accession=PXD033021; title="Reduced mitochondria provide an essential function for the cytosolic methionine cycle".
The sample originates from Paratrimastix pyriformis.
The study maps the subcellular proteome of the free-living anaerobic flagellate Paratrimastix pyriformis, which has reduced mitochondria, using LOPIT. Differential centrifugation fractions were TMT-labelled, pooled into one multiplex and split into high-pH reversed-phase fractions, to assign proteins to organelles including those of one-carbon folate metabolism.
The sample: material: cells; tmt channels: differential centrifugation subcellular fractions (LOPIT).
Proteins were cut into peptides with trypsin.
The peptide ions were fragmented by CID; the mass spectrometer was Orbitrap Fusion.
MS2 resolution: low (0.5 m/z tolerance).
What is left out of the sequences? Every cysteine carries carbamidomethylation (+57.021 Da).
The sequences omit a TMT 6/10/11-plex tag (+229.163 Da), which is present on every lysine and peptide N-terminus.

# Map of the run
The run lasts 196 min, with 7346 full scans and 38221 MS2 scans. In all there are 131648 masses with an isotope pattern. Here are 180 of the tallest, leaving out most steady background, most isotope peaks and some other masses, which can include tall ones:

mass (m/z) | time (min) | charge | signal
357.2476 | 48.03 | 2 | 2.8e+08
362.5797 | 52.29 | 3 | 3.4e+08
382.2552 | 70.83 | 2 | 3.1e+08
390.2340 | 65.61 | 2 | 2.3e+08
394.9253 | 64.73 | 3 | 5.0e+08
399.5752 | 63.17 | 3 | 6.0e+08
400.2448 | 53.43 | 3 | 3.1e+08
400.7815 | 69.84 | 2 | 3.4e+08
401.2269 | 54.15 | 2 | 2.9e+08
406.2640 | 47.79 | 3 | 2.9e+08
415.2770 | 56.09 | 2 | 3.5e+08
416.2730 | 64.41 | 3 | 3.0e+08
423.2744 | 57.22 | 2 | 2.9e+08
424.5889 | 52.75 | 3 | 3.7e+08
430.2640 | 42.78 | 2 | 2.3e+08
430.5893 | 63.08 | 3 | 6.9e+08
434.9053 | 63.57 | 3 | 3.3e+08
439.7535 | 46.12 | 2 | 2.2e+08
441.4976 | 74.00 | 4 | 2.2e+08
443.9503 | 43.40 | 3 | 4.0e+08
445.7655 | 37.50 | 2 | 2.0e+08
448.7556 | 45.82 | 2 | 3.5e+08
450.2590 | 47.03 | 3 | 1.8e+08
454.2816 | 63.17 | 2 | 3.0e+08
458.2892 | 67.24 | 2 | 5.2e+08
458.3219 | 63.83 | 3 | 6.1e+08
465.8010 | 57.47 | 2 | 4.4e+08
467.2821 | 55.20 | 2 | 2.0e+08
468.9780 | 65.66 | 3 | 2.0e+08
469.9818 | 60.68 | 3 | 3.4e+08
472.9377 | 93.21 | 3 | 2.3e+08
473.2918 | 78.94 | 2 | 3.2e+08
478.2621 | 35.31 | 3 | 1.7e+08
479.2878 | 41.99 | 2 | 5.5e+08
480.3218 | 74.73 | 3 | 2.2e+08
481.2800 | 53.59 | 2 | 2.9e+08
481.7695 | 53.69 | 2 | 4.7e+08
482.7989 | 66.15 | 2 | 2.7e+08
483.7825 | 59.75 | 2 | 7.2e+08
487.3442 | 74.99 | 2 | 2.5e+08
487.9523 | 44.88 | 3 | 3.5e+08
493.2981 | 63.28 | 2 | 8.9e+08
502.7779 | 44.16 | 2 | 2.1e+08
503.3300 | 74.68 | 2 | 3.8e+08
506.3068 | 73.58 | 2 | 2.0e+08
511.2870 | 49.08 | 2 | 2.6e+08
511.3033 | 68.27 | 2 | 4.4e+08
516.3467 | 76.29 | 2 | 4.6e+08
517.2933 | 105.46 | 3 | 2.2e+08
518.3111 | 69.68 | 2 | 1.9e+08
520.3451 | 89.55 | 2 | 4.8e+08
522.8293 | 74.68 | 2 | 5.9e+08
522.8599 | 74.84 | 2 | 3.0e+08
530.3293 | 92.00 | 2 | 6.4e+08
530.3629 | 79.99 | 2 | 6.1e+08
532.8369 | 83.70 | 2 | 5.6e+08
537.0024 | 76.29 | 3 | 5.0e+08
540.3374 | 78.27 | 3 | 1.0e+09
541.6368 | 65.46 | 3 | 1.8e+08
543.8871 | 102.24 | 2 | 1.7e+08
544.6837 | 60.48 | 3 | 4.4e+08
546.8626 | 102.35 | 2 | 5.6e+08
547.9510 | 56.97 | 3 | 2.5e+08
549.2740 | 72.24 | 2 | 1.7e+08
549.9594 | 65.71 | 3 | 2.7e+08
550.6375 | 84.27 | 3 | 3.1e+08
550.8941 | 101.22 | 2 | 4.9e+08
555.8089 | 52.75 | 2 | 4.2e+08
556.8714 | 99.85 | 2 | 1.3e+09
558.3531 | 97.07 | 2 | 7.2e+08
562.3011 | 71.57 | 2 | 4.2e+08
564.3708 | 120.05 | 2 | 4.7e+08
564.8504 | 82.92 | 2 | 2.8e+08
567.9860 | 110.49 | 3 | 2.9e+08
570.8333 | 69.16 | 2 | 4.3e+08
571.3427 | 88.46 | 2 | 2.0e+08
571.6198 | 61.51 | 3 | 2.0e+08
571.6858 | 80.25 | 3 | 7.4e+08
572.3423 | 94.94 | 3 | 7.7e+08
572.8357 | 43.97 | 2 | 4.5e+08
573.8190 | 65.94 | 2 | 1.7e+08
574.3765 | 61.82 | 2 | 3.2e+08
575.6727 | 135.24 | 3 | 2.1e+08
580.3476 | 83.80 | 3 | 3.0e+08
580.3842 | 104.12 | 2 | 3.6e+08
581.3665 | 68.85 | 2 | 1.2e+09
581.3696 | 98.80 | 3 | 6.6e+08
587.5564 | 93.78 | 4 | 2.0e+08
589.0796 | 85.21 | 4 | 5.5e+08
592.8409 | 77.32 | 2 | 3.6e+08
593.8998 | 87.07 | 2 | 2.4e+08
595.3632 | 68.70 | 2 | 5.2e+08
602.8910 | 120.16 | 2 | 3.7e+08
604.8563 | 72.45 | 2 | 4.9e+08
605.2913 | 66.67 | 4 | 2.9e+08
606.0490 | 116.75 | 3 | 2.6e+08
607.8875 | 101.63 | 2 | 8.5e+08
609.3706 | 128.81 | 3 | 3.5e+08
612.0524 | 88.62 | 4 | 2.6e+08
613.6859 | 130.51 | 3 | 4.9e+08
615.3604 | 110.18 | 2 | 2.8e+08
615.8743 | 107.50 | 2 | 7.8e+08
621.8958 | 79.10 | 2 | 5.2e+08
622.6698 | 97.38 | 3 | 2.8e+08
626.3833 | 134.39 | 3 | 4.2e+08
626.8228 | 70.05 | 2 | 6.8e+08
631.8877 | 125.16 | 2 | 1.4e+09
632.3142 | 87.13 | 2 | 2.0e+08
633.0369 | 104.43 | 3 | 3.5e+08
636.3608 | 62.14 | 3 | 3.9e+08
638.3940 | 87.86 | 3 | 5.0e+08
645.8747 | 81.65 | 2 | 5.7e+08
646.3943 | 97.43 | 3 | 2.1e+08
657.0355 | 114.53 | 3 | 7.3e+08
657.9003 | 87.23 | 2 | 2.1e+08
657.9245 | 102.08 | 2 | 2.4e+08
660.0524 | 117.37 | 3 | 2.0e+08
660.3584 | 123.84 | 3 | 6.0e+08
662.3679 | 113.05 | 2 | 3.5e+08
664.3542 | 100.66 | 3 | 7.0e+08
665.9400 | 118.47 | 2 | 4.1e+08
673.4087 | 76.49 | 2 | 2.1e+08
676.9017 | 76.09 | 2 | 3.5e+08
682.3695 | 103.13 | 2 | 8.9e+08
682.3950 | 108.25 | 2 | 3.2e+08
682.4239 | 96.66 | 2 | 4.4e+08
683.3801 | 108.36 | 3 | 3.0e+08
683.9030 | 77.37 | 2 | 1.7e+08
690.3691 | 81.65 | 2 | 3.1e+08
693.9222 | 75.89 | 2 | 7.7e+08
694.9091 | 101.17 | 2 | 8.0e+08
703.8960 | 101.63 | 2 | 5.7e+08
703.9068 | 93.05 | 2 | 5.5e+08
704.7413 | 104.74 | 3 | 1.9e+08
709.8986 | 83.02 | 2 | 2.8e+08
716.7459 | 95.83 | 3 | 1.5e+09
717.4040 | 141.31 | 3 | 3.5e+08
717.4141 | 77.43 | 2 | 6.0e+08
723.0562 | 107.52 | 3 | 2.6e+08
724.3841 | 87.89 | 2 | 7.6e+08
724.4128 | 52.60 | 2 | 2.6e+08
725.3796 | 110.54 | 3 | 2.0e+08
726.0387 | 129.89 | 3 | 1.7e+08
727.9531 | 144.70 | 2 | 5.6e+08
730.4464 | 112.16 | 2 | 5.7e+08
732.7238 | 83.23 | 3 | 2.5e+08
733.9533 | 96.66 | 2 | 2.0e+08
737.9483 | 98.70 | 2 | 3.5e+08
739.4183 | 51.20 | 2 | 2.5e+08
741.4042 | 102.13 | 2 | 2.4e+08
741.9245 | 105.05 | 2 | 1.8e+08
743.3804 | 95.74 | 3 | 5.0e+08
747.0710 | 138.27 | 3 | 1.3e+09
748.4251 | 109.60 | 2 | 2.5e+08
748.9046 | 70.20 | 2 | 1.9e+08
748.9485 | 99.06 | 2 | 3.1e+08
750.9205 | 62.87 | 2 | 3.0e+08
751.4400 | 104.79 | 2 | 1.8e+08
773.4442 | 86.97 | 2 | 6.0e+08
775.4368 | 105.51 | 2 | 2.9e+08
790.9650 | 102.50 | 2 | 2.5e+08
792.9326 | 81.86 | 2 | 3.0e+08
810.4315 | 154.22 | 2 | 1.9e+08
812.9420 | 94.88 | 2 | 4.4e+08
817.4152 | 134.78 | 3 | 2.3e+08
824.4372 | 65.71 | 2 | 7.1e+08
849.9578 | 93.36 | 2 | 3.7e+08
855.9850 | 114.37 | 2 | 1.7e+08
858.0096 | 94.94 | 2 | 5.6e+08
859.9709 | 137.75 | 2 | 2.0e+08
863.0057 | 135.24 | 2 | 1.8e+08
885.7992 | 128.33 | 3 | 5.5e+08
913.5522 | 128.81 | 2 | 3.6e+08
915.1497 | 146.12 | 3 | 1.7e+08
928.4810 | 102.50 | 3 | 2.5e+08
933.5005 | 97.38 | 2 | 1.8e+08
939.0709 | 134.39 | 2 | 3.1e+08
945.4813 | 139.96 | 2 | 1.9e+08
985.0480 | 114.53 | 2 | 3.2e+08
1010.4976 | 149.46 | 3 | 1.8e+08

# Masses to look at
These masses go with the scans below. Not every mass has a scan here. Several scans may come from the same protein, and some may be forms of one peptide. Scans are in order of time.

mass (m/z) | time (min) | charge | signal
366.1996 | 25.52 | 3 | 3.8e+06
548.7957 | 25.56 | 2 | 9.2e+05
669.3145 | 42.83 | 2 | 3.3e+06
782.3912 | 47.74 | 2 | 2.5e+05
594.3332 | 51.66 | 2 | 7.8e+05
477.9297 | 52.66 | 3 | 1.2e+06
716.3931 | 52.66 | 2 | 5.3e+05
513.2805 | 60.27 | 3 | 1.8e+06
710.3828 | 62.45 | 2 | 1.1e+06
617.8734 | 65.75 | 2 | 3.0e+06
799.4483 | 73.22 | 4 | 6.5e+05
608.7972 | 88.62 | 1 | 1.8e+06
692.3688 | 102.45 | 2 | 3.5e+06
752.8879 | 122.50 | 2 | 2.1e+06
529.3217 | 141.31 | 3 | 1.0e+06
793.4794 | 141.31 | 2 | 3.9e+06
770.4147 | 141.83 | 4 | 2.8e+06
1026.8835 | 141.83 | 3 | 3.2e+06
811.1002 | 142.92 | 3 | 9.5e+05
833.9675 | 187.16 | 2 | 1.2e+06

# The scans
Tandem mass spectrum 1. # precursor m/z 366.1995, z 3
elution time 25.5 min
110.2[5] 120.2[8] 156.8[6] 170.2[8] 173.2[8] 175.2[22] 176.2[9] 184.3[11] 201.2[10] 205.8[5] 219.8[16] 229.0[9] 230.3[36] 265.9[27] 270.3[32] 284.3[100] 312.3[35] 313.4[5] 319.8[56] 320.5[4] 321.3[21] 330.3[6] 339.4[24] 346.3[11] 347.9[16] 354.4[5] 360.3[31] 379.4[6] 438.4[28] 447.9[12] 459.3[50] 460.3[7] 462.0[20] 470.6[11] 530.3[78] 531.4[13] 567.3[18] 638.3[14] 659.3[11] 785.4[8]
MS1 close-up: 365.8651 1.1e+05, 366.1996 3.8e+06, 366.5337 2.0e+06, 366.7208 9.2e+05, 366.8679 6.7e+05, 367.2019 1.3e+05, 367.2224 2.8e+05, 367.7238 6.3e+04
Peak annotations: 175.2 y1+ +R, 312.3 y2+ +H, 156.8 y2++, 459.3 y3+ +F, 230.3 y3++, 530.3 y4+ +A, 265.9 y4++, 659.3 y5+ +E, 330.3 y5++, 184.3 b1++ +H, 438.4 b2+ +A, 219.8 b2++, 567.3 b3+ +E, 284.3 b3++, 638.3 b4+ +A, 319.8 b4++, 785.4 b5+ +F, 462.0 b6++ +H, 321.3 y5-H2O++, 339.4 a1+, 360.3 precursor-H2O+++, 110.2 imm. H, 120.2 imm. F, 460.3 y3+ iso1, 531.4 y4+ iso1
Candidate: HAEAFHR (99%)

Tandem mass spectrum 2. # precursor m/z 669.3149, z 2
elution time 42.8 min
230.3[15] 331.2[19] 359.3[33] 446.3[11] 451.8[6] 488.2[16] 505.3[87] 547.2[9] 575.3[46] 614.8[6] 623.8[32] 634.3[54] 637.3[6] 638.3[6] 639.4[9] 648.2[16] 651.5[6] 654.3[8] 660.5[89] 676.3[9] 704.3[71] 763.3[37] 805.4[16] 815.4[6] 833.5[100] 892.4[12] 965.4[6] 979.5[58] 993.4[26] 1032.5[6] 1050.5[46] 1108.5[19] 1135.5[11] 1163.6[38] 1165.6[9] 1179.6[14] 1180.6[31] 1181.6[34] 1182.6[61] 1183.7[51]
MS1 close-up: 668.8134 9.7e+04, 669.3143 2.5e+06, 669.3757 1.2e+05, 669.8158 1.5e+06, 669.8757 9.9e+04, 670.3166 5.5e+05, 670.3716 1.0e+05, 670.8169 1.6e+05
Peak annotations: 505.3 y4+, 634.3 y5+ +E, 763.3 y6+ +E, 892.4 y7+ +E, 979.5 y8+ +S, 359.3 b1+ +E, 446.3 b2+ +S, 575.3 b3+ +E, 704.3 b4+ +E, 833.5 b5+ +E, 993.4 b6+ +C, 1050.5 b7+ +G, 1163.6 b8+ +L, 488.2 y4-NH3+, 815.4 b5-H2O+, 1032.5 b7-H2O+, 331.2 a1+, 547.2 a3+, 676.3 a4+, 805.4 a5+, 965.4 a6+, 1135.5 a8+, 660.5 precursor-H2O++
Candidate: ESEEECGLR (99%)

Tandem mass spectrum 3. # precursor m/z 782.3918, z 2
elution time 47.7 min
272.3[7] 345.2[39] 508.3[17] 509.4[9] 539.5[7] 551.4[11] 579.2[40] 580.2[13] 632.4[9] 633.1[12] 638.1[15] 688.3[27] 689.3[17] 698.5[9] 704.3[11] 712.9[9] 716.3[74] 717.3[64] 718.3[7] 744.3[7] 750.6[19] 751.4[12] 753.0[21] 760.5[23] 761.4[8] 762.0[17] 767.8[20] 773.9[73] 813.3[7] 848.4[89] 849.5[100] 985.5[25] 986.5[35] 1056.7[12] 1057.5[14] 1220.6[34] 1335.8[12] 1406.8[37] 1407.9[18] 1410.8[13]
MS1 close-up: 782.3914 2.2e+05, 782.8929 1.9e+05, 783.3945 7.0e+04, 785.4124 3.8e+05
Peak annotations: 272.3 y2+ +PR, 751.4 y7+, 848.4 y8+ +P, 985.5 y9+ +H, 1056.7 y10+ +A, 345.2 b1+ +D, 508.3 b2+ +Y, 579.2 b3+ +A, 716.3 b4+ +H, 813.3 b5+ +P, 539.5 b7++ +YT, 698.5 b4-H2O+, 551.4 a3+, 688.3 a4+, 580.2 b3+ iso1
Candidate: DYAHPYTAGSPR (99%)

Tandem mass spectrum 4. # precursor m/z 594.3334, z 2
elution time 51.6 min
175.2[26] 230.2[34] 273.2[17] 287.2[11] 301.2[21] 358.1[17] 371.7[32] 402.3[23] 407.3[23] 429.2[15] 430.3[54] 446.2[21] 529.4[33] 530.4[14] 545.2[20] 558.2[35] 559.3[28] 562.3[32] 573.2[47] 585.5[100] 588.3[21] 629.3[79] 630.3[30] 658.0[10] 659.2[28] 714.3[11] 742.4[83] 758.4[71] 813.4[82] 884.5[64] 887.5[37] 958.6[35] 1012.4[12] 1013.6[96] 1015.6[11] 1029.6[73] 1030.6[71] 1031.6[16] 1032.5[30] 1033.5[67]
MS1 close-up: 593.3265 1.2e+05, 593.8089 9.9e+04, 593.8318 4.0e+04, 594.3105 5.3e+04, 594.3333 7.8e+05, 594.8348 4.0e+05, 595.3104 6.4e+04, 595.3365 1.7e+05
Peak annotations: 175.2 y1+ +R, 446.2 y4+ +AAE, 559.3 y5+ +L, 630.3 y6+ +A, 758.4 y7+ +Q, 887.5 y8+ +E, 301.2 b1+ +A, 430.3 b2+ +E, 558.2 b3+ +Q, 629.3 b4+ +A, 742.4 b5+ +L, 813.4 b6+ +A, 884.5 b7+ +A, 1013.6 b8+ +E, 358.1 y3-NH3+, 429.2 y4-NH3+, 273.2 a1+, 402.3 a2+, 585.5 precursor-H2O++
Candidate: AEQALAAER (99%)

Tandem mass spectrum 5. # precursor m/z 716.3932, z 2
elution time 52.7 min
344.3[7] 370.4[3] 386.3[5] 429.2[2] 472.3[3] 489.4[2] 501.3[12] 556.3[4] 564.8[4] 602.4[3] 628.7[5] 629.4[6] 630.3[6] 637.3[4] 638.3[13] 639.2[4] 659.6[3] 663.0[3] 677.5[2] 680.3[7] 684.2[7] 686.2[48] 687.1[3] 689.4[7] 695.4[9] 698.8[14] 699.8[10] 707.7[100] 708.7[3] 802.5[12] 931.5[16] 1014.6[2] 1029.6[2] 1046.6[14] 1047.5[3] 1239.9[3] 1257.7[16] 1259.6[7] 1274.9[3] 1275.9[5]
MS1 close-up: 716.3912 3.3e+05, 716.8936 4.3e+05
Peak annotations: 489.4 y4+, 689.4 y6+ +SL, 802.5 y7+ +L, 931.5 y8+ +E, 1046.6 y9+ +D, 386.3 b1+ +R, 501.3 b2+ +D, 1014.6 b7+, 1257.7 b9+ +NE, 629.4 b9++, 1029.6 y9-NH3+, 707.7 precursor-H2O++, 1047.5 y9+ iso1
Candidate: RDELSLANER (99%)

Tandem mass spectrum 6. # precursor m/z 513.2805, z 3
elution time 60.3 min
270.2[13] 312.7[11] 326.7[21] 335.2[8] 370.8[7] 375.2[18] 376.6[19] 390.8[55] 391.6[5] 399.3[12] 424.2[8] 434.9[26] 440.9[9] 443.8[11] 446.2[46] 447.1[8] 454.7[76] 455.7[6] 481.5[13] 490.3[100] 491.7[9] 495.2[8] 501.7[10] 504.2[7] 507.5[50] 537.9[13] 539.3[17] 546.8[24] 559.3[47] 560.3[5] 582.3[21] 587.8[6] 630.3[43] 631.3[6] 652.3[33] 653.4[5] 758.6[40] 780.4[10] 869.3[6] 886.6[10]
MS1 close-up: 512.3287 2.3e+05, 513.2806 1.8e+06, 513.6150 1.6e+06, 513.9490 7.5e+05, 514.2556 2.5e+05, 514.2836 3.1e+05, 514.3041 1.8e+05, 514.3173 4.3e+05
Peak annotations: 375.2 y3+ +AER, 446.2 y4+ +A, 559.3 y5+ +L, 630.3 y6+ +A, 758.6 y7+ +Q, 443.8 y8++ +Q, 424.2 b2+ +GH, 539.3 b3+ +D, 270.2 b3++, 652.3 b4+ +L, 326.7 b4++, 780.4 b5+ +Q, 390.8 b5++, 454.7 b6++ +Q, 490.3 b7++ +A, 546.8 b8++ +L, 582.3 b9++ +A, 370.8 y7-H2O++, 434.9 y8-H2O++, 537.9 b8-H2O++, 491.7 y9-NH3++ or y9-H2O++, 507.5 precursor-H2O+++, 447.1 y4+ iso1, 560.3 y5+ iso1, 631.3 y6+ iso1, 653.4 b4+ iso1
Candidate: GHDLQQALAAER (99%)

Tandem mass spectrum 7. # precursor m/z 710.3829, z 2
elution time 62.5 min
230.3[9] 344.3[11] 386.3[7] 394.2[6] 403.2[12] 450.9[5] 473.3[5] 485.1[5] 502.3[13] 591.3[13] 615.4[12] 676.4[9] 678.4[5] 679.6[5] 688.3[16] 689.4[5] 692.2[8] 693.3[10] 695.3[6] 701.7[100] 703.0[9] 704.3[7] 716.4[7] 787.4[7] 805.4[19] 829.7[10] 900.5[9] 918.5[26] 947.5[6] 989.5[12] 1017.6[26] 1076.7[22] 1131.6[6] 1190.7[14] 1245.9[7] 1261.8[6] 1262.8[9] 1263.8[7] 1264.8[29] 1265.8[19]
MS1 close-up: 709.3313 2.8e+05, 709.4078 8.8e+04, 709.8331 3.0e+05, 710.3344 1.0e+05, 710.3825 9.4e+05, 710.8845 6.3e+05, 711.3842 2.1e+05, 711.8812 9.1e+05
Peak annotations: 403.2 y3+ +NNR, 502.3 y4+ +V, 615.4 y5+ +I, 716.4 y6+ +T, 829.7 y7+ +I, 989.5 y8+ +C, 1076.7 y9+ +S, 344.3 b1+ +N, 591.3 b3+ +SC, 704.3 b4+ +I, 805.4 b5+ +T, 918.5 b6+ +I, 1017.6 b7+ +V, 1131.6 b8+ +N, 1245.9 b9+ +N, 386.3 y3-NH3+, 485.1 y4-NH3+, 787.4 b5-H2O+, 900.5 b6-H2O+, 676.4 a4+, 701.7 precursor-H2O++
Candidate: NSCITIVNNR (99%)

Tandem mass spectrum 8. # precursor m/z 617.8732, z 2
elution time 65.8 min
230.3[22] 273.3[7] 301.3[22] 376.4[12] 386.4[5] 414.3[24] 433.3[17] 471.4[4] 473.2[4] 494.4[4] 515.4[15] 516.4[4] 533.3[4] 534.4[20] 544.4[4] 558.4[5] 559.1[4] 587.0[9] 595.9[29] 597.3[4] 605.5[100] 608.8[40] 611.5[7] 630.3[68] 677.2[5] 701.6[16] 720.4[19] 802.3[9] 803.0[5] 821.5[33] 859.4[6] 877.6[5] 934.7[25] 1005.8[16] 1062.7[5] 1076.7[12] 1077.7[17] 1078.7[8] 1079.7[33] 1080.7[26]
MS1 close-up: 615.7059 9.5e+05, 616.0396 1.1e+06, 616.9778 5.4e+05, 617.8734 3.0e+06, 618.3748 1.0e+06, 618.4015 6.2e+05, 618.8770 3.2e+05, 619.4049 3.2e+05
Peak annotations: 376.4 y1+ +K, 433.3 y2+ +G, 534.4 y3+ +T, 605.5 y4+ +A, 720.4 y5+ +D, 821.5 y6+ +T, 934.7 y7+ +L, 301.3 b1+ +A, 414.3 b2+ +L, 515.4 b3+ +T, 630.3 b4+ +D, 701.6 b5+ +A, 859.4 b7+ +TG, 273.3 a1+, 386.4 a2+, 608.8 precursor-H2O++
Candidate: ALTDATGK (99%)

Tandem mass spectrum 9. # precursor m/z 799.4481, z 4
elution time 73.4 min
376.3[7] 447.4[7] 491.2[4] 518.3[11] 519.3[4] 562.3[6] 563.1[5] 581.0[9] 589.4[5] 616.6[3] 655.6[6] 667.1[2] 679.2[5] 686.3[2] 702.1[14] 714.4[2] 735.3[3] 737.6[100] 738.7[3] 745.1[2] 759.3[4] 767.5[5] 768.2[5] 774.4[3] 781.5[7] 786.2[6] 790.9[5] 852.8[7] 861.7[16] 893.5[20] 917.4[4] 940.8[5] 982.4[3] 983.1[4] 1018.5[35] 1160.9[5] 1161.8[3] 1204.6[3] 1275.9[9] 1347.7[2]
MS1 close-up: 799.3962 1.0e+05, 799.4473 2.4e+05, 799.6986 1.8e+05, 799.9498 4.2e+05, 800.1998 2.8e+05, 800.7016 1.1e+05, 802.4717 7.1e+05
Peak annotations: 376.3 y1+ +K, 447.4 y2+ +A, 518.3 y3+ +A, 589.4 y4+ +A, 581.0 y10++, 861.7 y17++, 702.1 b13++, 737.6 b14++ +A, 786.2 b15++ +P, 1018.5 y21++ or b21++, 519.3 y3+ iso1
Candidate: RPPPPAATAATAAAPPPAGAAPTSTGQAAAK (90%)

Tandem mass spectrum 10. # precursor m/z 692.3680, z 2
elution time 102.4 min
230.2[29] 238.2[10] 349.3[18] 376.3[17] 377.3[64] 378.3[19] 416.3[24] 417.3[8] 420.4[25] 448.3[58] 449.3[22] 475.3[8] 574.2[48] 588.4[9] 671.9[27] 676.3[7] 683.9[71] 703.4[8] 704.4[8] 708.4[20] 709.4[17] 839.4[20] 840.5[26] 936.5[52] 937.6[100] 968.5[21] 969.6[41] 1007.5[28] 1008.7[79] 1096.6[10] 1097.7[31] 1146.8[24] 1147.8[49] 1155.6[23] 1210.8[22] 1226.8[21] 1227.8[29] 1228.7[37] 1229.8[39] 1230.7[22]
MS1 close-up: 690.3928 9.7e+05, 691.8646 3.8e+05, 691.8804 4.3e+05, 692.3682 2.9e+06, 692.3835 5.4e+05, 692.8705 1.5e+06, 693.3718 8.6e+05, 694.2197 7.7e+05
Peak annotations: 416.3 y3+ +QLR, 676.3 y5+ +ME, 839.4 y6+ +Y, 936.5 y7+ +P, 1007.5 y8+ +A, 377.3 b1+ +F, 448.3 b2+ +A, 708.4 b4+ +PY, 968.5 b6+ +ME, 1096.6 b7+ +Q, 349.3 a1+, 420.4 a2+ or y6++, 378.3 b1+ iso1, 417.3 y3+ iso1, 449.3 b2+ iso1
Candidate: FAPYMEQLR (99%)

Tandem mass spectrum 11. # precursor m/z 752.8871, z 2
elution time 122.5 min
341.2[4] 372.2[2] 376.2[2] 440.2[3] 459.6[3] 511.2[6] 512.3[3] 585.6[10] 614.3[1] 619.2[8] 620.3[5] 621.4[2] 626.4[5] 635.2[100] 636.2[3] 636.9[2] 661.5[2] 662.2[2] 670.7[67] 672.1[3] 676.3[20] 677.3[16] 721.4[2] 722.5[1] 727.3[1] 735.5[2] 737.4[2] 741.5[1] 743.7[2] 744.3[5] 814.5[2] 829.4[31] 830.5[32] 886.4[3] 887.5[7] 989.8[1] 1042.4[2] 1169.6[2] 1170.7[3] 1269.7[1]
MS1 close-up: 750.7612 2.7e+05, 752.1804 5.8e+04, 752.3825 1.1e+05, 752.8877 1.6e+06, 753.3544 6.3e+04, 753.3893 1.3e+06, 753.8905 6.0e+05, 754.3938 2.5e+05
Peak annotations: 676.3 y6+, 886.4 y8+ +PL, 372.2 b2+ +AA, 619.2 b4+ +SC, 829.4 b6+ +PL
Candidate: AASCPLPDQVAF (80%)

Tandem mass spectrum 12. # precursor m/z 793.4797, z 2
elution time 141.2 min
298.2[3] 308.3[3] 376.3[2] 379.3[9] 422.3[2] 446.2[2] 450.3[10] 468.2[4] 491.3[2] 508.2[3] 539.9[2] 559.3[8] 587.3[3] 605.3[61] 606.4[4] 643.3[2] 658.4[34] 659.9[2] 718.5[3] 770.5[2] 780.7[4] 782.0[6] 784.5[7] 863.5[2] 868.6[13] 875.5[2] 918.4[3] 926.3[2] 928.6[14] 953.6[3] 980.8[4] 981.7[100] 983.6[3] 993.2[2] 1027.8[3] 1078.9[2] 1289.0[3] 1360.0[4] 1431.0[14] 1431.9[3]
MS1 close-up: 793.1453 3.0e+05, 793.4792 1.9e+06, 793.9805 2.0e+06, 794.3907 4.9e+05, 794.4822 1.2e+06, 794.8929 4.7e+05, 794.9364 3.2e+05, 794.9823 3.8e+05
Peak annotations: 298.2 y3+ +AAH, 508.2 y5+ +PI, 605.3 y6+ +P, 718.5 y7+ +L, 928.6 y9+ +PL, 1027.8 y10+ +V, 446.2 b2+ +ES, 559.3 b3+ +I, 658.4 b4+ +V, 868.6 b6+ +PL, 981.7 b7+ +L, 1078.9 b8+ +P, 1289.0 b10+ +PI, 1360.0 b11+ +A, 1431.0 b12+ +A, 587.3 y6-H2O+, 953.6 a7+, 784.5 precursor-H2O++, 606.4 y6+ iso1, 1431.9 b12+ iso1
Candidate: ESIVPLLPPIAAH (99%)

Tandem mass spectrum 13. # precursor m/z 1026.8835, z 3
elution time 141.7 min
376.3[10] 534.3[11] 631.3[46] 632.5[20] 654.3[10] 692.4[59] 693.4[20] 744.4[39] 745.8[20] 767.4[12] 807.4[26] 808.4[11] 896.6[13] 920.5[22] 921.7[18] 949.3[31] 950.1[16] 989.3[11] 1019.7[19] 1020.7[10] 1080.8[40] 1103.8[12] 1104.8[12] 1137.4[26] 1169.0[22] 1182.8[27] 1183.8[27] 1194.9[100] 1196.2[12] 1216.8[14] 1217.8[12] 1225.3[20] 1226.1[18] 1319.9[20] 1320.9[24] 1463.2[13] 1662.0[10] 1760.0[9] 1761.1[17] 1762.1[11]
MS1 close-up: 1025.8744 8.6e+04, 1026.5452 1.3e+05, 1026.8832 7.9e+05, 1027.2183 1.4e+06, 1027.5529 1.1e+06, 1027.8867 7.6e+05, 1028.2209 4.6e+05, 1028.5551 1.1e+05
Peak annotations: 376.3 y1+ +K, 534.3 y3+ +SA, 692.4 y5+ +GT, 807.4 y6+ +D, 920.5 y7+ +I, 1019.7 y8+ +V, 1182.8 y9+ +Y, 631.3 b5+, 744.4 b6+ +I, 1216.8 b10+, 745.8 b13++ +GGC, 1760.0 b16+ +GLV, 949.3 b17++ +H, 632.5 b5+ iso1, 693.4 y5+ iso1, 808.4 y6+ iso1, 1020.7 y8+ iso1, 1217.8 b10+ iso1
Candidate: TGGADIPYVLGGCGLVHYVIDGTSAK (90%)

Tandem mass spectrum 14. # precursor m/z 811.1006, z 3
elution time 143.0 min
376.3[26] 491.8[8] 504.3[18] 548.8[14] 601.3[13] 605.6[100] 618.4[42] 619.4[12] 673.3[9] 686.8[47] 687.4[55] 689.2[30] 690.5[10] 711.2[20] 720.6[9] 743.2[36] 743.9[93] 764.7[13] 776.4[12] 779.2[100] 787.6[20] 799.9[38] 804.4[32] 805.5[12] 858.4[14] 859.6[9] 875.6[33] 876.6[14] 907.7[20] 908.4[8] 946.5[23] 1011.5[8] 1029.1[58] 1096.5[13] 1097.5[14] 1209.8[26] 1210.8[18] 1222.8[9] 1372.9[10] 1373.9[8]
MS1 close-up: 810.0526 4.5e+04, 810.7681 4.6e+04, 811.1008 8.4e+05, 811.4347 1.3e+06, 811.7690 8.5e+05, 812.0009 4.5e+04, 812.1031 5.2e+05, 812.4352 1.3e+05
Peak annotations: 376.3 y1+ +K, 504.3 y2+ +Q, 618.4 y3+ +N, 804.4 y5+ +DA, 875.6 y6+ +A, 946.5 y7+ +A, 1222.8 y9+ +YI, 601.3 b3+ +WNA, 491.8 b6++ +YFA, 1096.5 b7+ +N, 548.8 b7++, 1209.8 b8+ +I, 605.6 b8++, 686.8 b9++ +Y, 743.2 b10++ +I, 779.2 b11++ +A, 907.7 b14++ +ADA, 858.4 y6-NH3+, 619.4 y3+ iso1, 805.5 y5+ iso1, 859.6 y6-NH3+ iso1, 876.6 y6+ iso1, 1210.8 b8+ iso1
Candidate: WNAYFANIYIAADANQK (99%)

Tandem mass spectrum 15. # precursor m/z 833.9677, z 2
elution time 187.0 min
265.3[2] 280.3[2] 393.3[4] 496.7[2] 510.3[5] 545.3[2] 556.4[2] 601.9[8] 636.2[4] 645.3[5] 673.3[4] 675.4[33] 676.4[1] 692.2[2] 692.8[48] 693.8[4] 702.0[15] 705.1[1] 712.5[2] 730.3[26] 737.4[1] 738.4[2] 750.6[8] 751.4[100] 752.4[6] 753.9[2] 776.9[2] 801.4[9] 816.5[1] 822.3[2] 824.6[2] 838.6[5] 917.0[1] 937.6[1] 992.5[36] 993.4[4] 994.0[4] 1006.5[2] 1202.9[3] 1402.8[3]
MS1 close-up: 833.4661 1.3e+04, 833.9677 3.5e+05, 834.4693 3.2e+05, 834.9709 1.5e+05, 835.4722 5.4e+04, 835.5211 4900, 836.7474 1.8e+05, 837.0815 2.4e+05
Peak annotations: 675.4 y6+, 838.6 y7+ +Y, 730.3 b5+, 992.5 b7+ +VY, 1402.8 b11+, 801.4 a6+, 676.4 y6+ iso1, 993.4 b7+ iso1
Candidate: EGSNLVYPLSLVF (90%)

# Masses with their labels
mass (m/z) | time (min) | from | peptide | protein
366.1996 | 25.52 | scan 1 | HAEAFHR | Transmembrane protein (A0ABQ8UMN6)
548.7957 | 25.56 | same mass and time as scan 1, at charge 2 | HAEAFHR | Transmembrane protein (A0ABQ8UMN6)
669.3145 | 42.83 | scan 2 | ESEEECGLR | Nudix hydrolase domain-containing protein (A0ABQ8UFN4)
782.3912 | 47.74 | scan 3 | DYAHPYTAGSPR | Transmembrane protein (A0ABQ8UMN6)
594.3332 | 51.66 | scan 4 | AEQALAAER | Uncharacterized protein (A0ABQ8U8E3)
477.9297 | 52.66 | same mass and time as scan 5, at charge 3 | RDELSLANER | Uncharacterized protein (A0ABQ8U8E3)
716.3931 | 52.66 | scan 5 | RDELSLANER | Uncharacterized protein (A0ABQ8U8E3)
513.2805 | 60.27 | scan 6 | GHDLQQALAAER | Uncharacterized protein (A0ABQ8U8E3)
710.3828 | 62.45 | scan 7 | NSCITIVNNR | RluA family pseudouridine synthase (A0ABQ8UJQ1)
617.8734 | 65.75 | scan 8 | ALTDATGK | Amphiphysin (A0ABQ8UEJ8)
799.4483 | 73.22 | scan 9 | RPPPPAATAATAAAPPPAGAAPTSTGQAAAK | RluA family pseudouridine synthase (A0ABQ8UJQ1)
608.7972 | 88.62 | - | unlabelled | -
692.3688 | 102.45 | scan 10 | FAPYMEQLR | Amphiphysin (A0ABQ8UEJ8)
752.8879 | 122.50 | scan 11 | AASCPLPDQVAF (uncertain) | Nudix hydrolase domain-containing protein (A0ABQ8UFN4), if the peptide is right
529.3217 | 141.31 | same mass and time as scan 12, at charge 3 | ESIVPLLPPIAAH | Nudix hydrolase domain-containing protein (A0ABQ8UFN4)
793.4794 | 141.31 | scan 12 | ESIVPLLPPIAAH | Nudix hydrolase domain-containing protein (A0ABQ8UFN4)
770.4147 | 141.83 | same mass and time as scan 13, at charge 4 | TGGADIPYVLGGCGLVHYVIDGTSAK | Nudix hydrolase domain-containing protein (A0ABQ8UFN4)
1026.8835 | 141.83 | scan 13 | TGGADIPYVLGGCGLVHYVIDGTSAK | Nudix hydrolase domain-containing protein (A0ABQ8UFN4)
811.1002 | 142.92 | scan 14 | WNAYFANIYIAADANQK | Transmembrane protein (A0ABQ8UMN6)
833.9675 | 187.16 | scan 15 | EGSNLVYPLSLVF | Nudix hydrolase domain-containing protein (A0ABQ8UFN4)

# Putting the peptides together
- Scans 1, 3 and 14: 3 peptides of Transmembrane protein (PAPYR_3475, A0ABQ8UMN6). These scans cover residues 19-35, 99-110 and 227-233 of its 328 residues.
- Scans 2, 12, 13 and 15: 4 peptides of Nudix hydrolase domain-containing protein (PAPYR_6204, A0ABQ8UFN4). These scans cover residues 83-108, 119-131, 200-212 and 241-249 of its 369 residues. Scan 11 may belong here too.
- Scans 4, 5 and 6: 3 peptides of Uncharacterized protein (PAPYR_11871, A0ABQ8U8E3). These scans cover residues 806-815, 820-831 and 845-853 of its 1566 residues.
- Scans 7 and 9: 2 peptides of RluA family pseudouridine synthase (PAPYR_5089, A0ABQ8UJQ1). These scans cover residues 34-43 and 99-129 of its 578 residues.
- Scans 8 and 10: 2 peptides of Amphiphysin (PAPYR_6733, A0ABQ8UEJ8). These scans cover residues 18-25 and 225-233 of its 738 residues.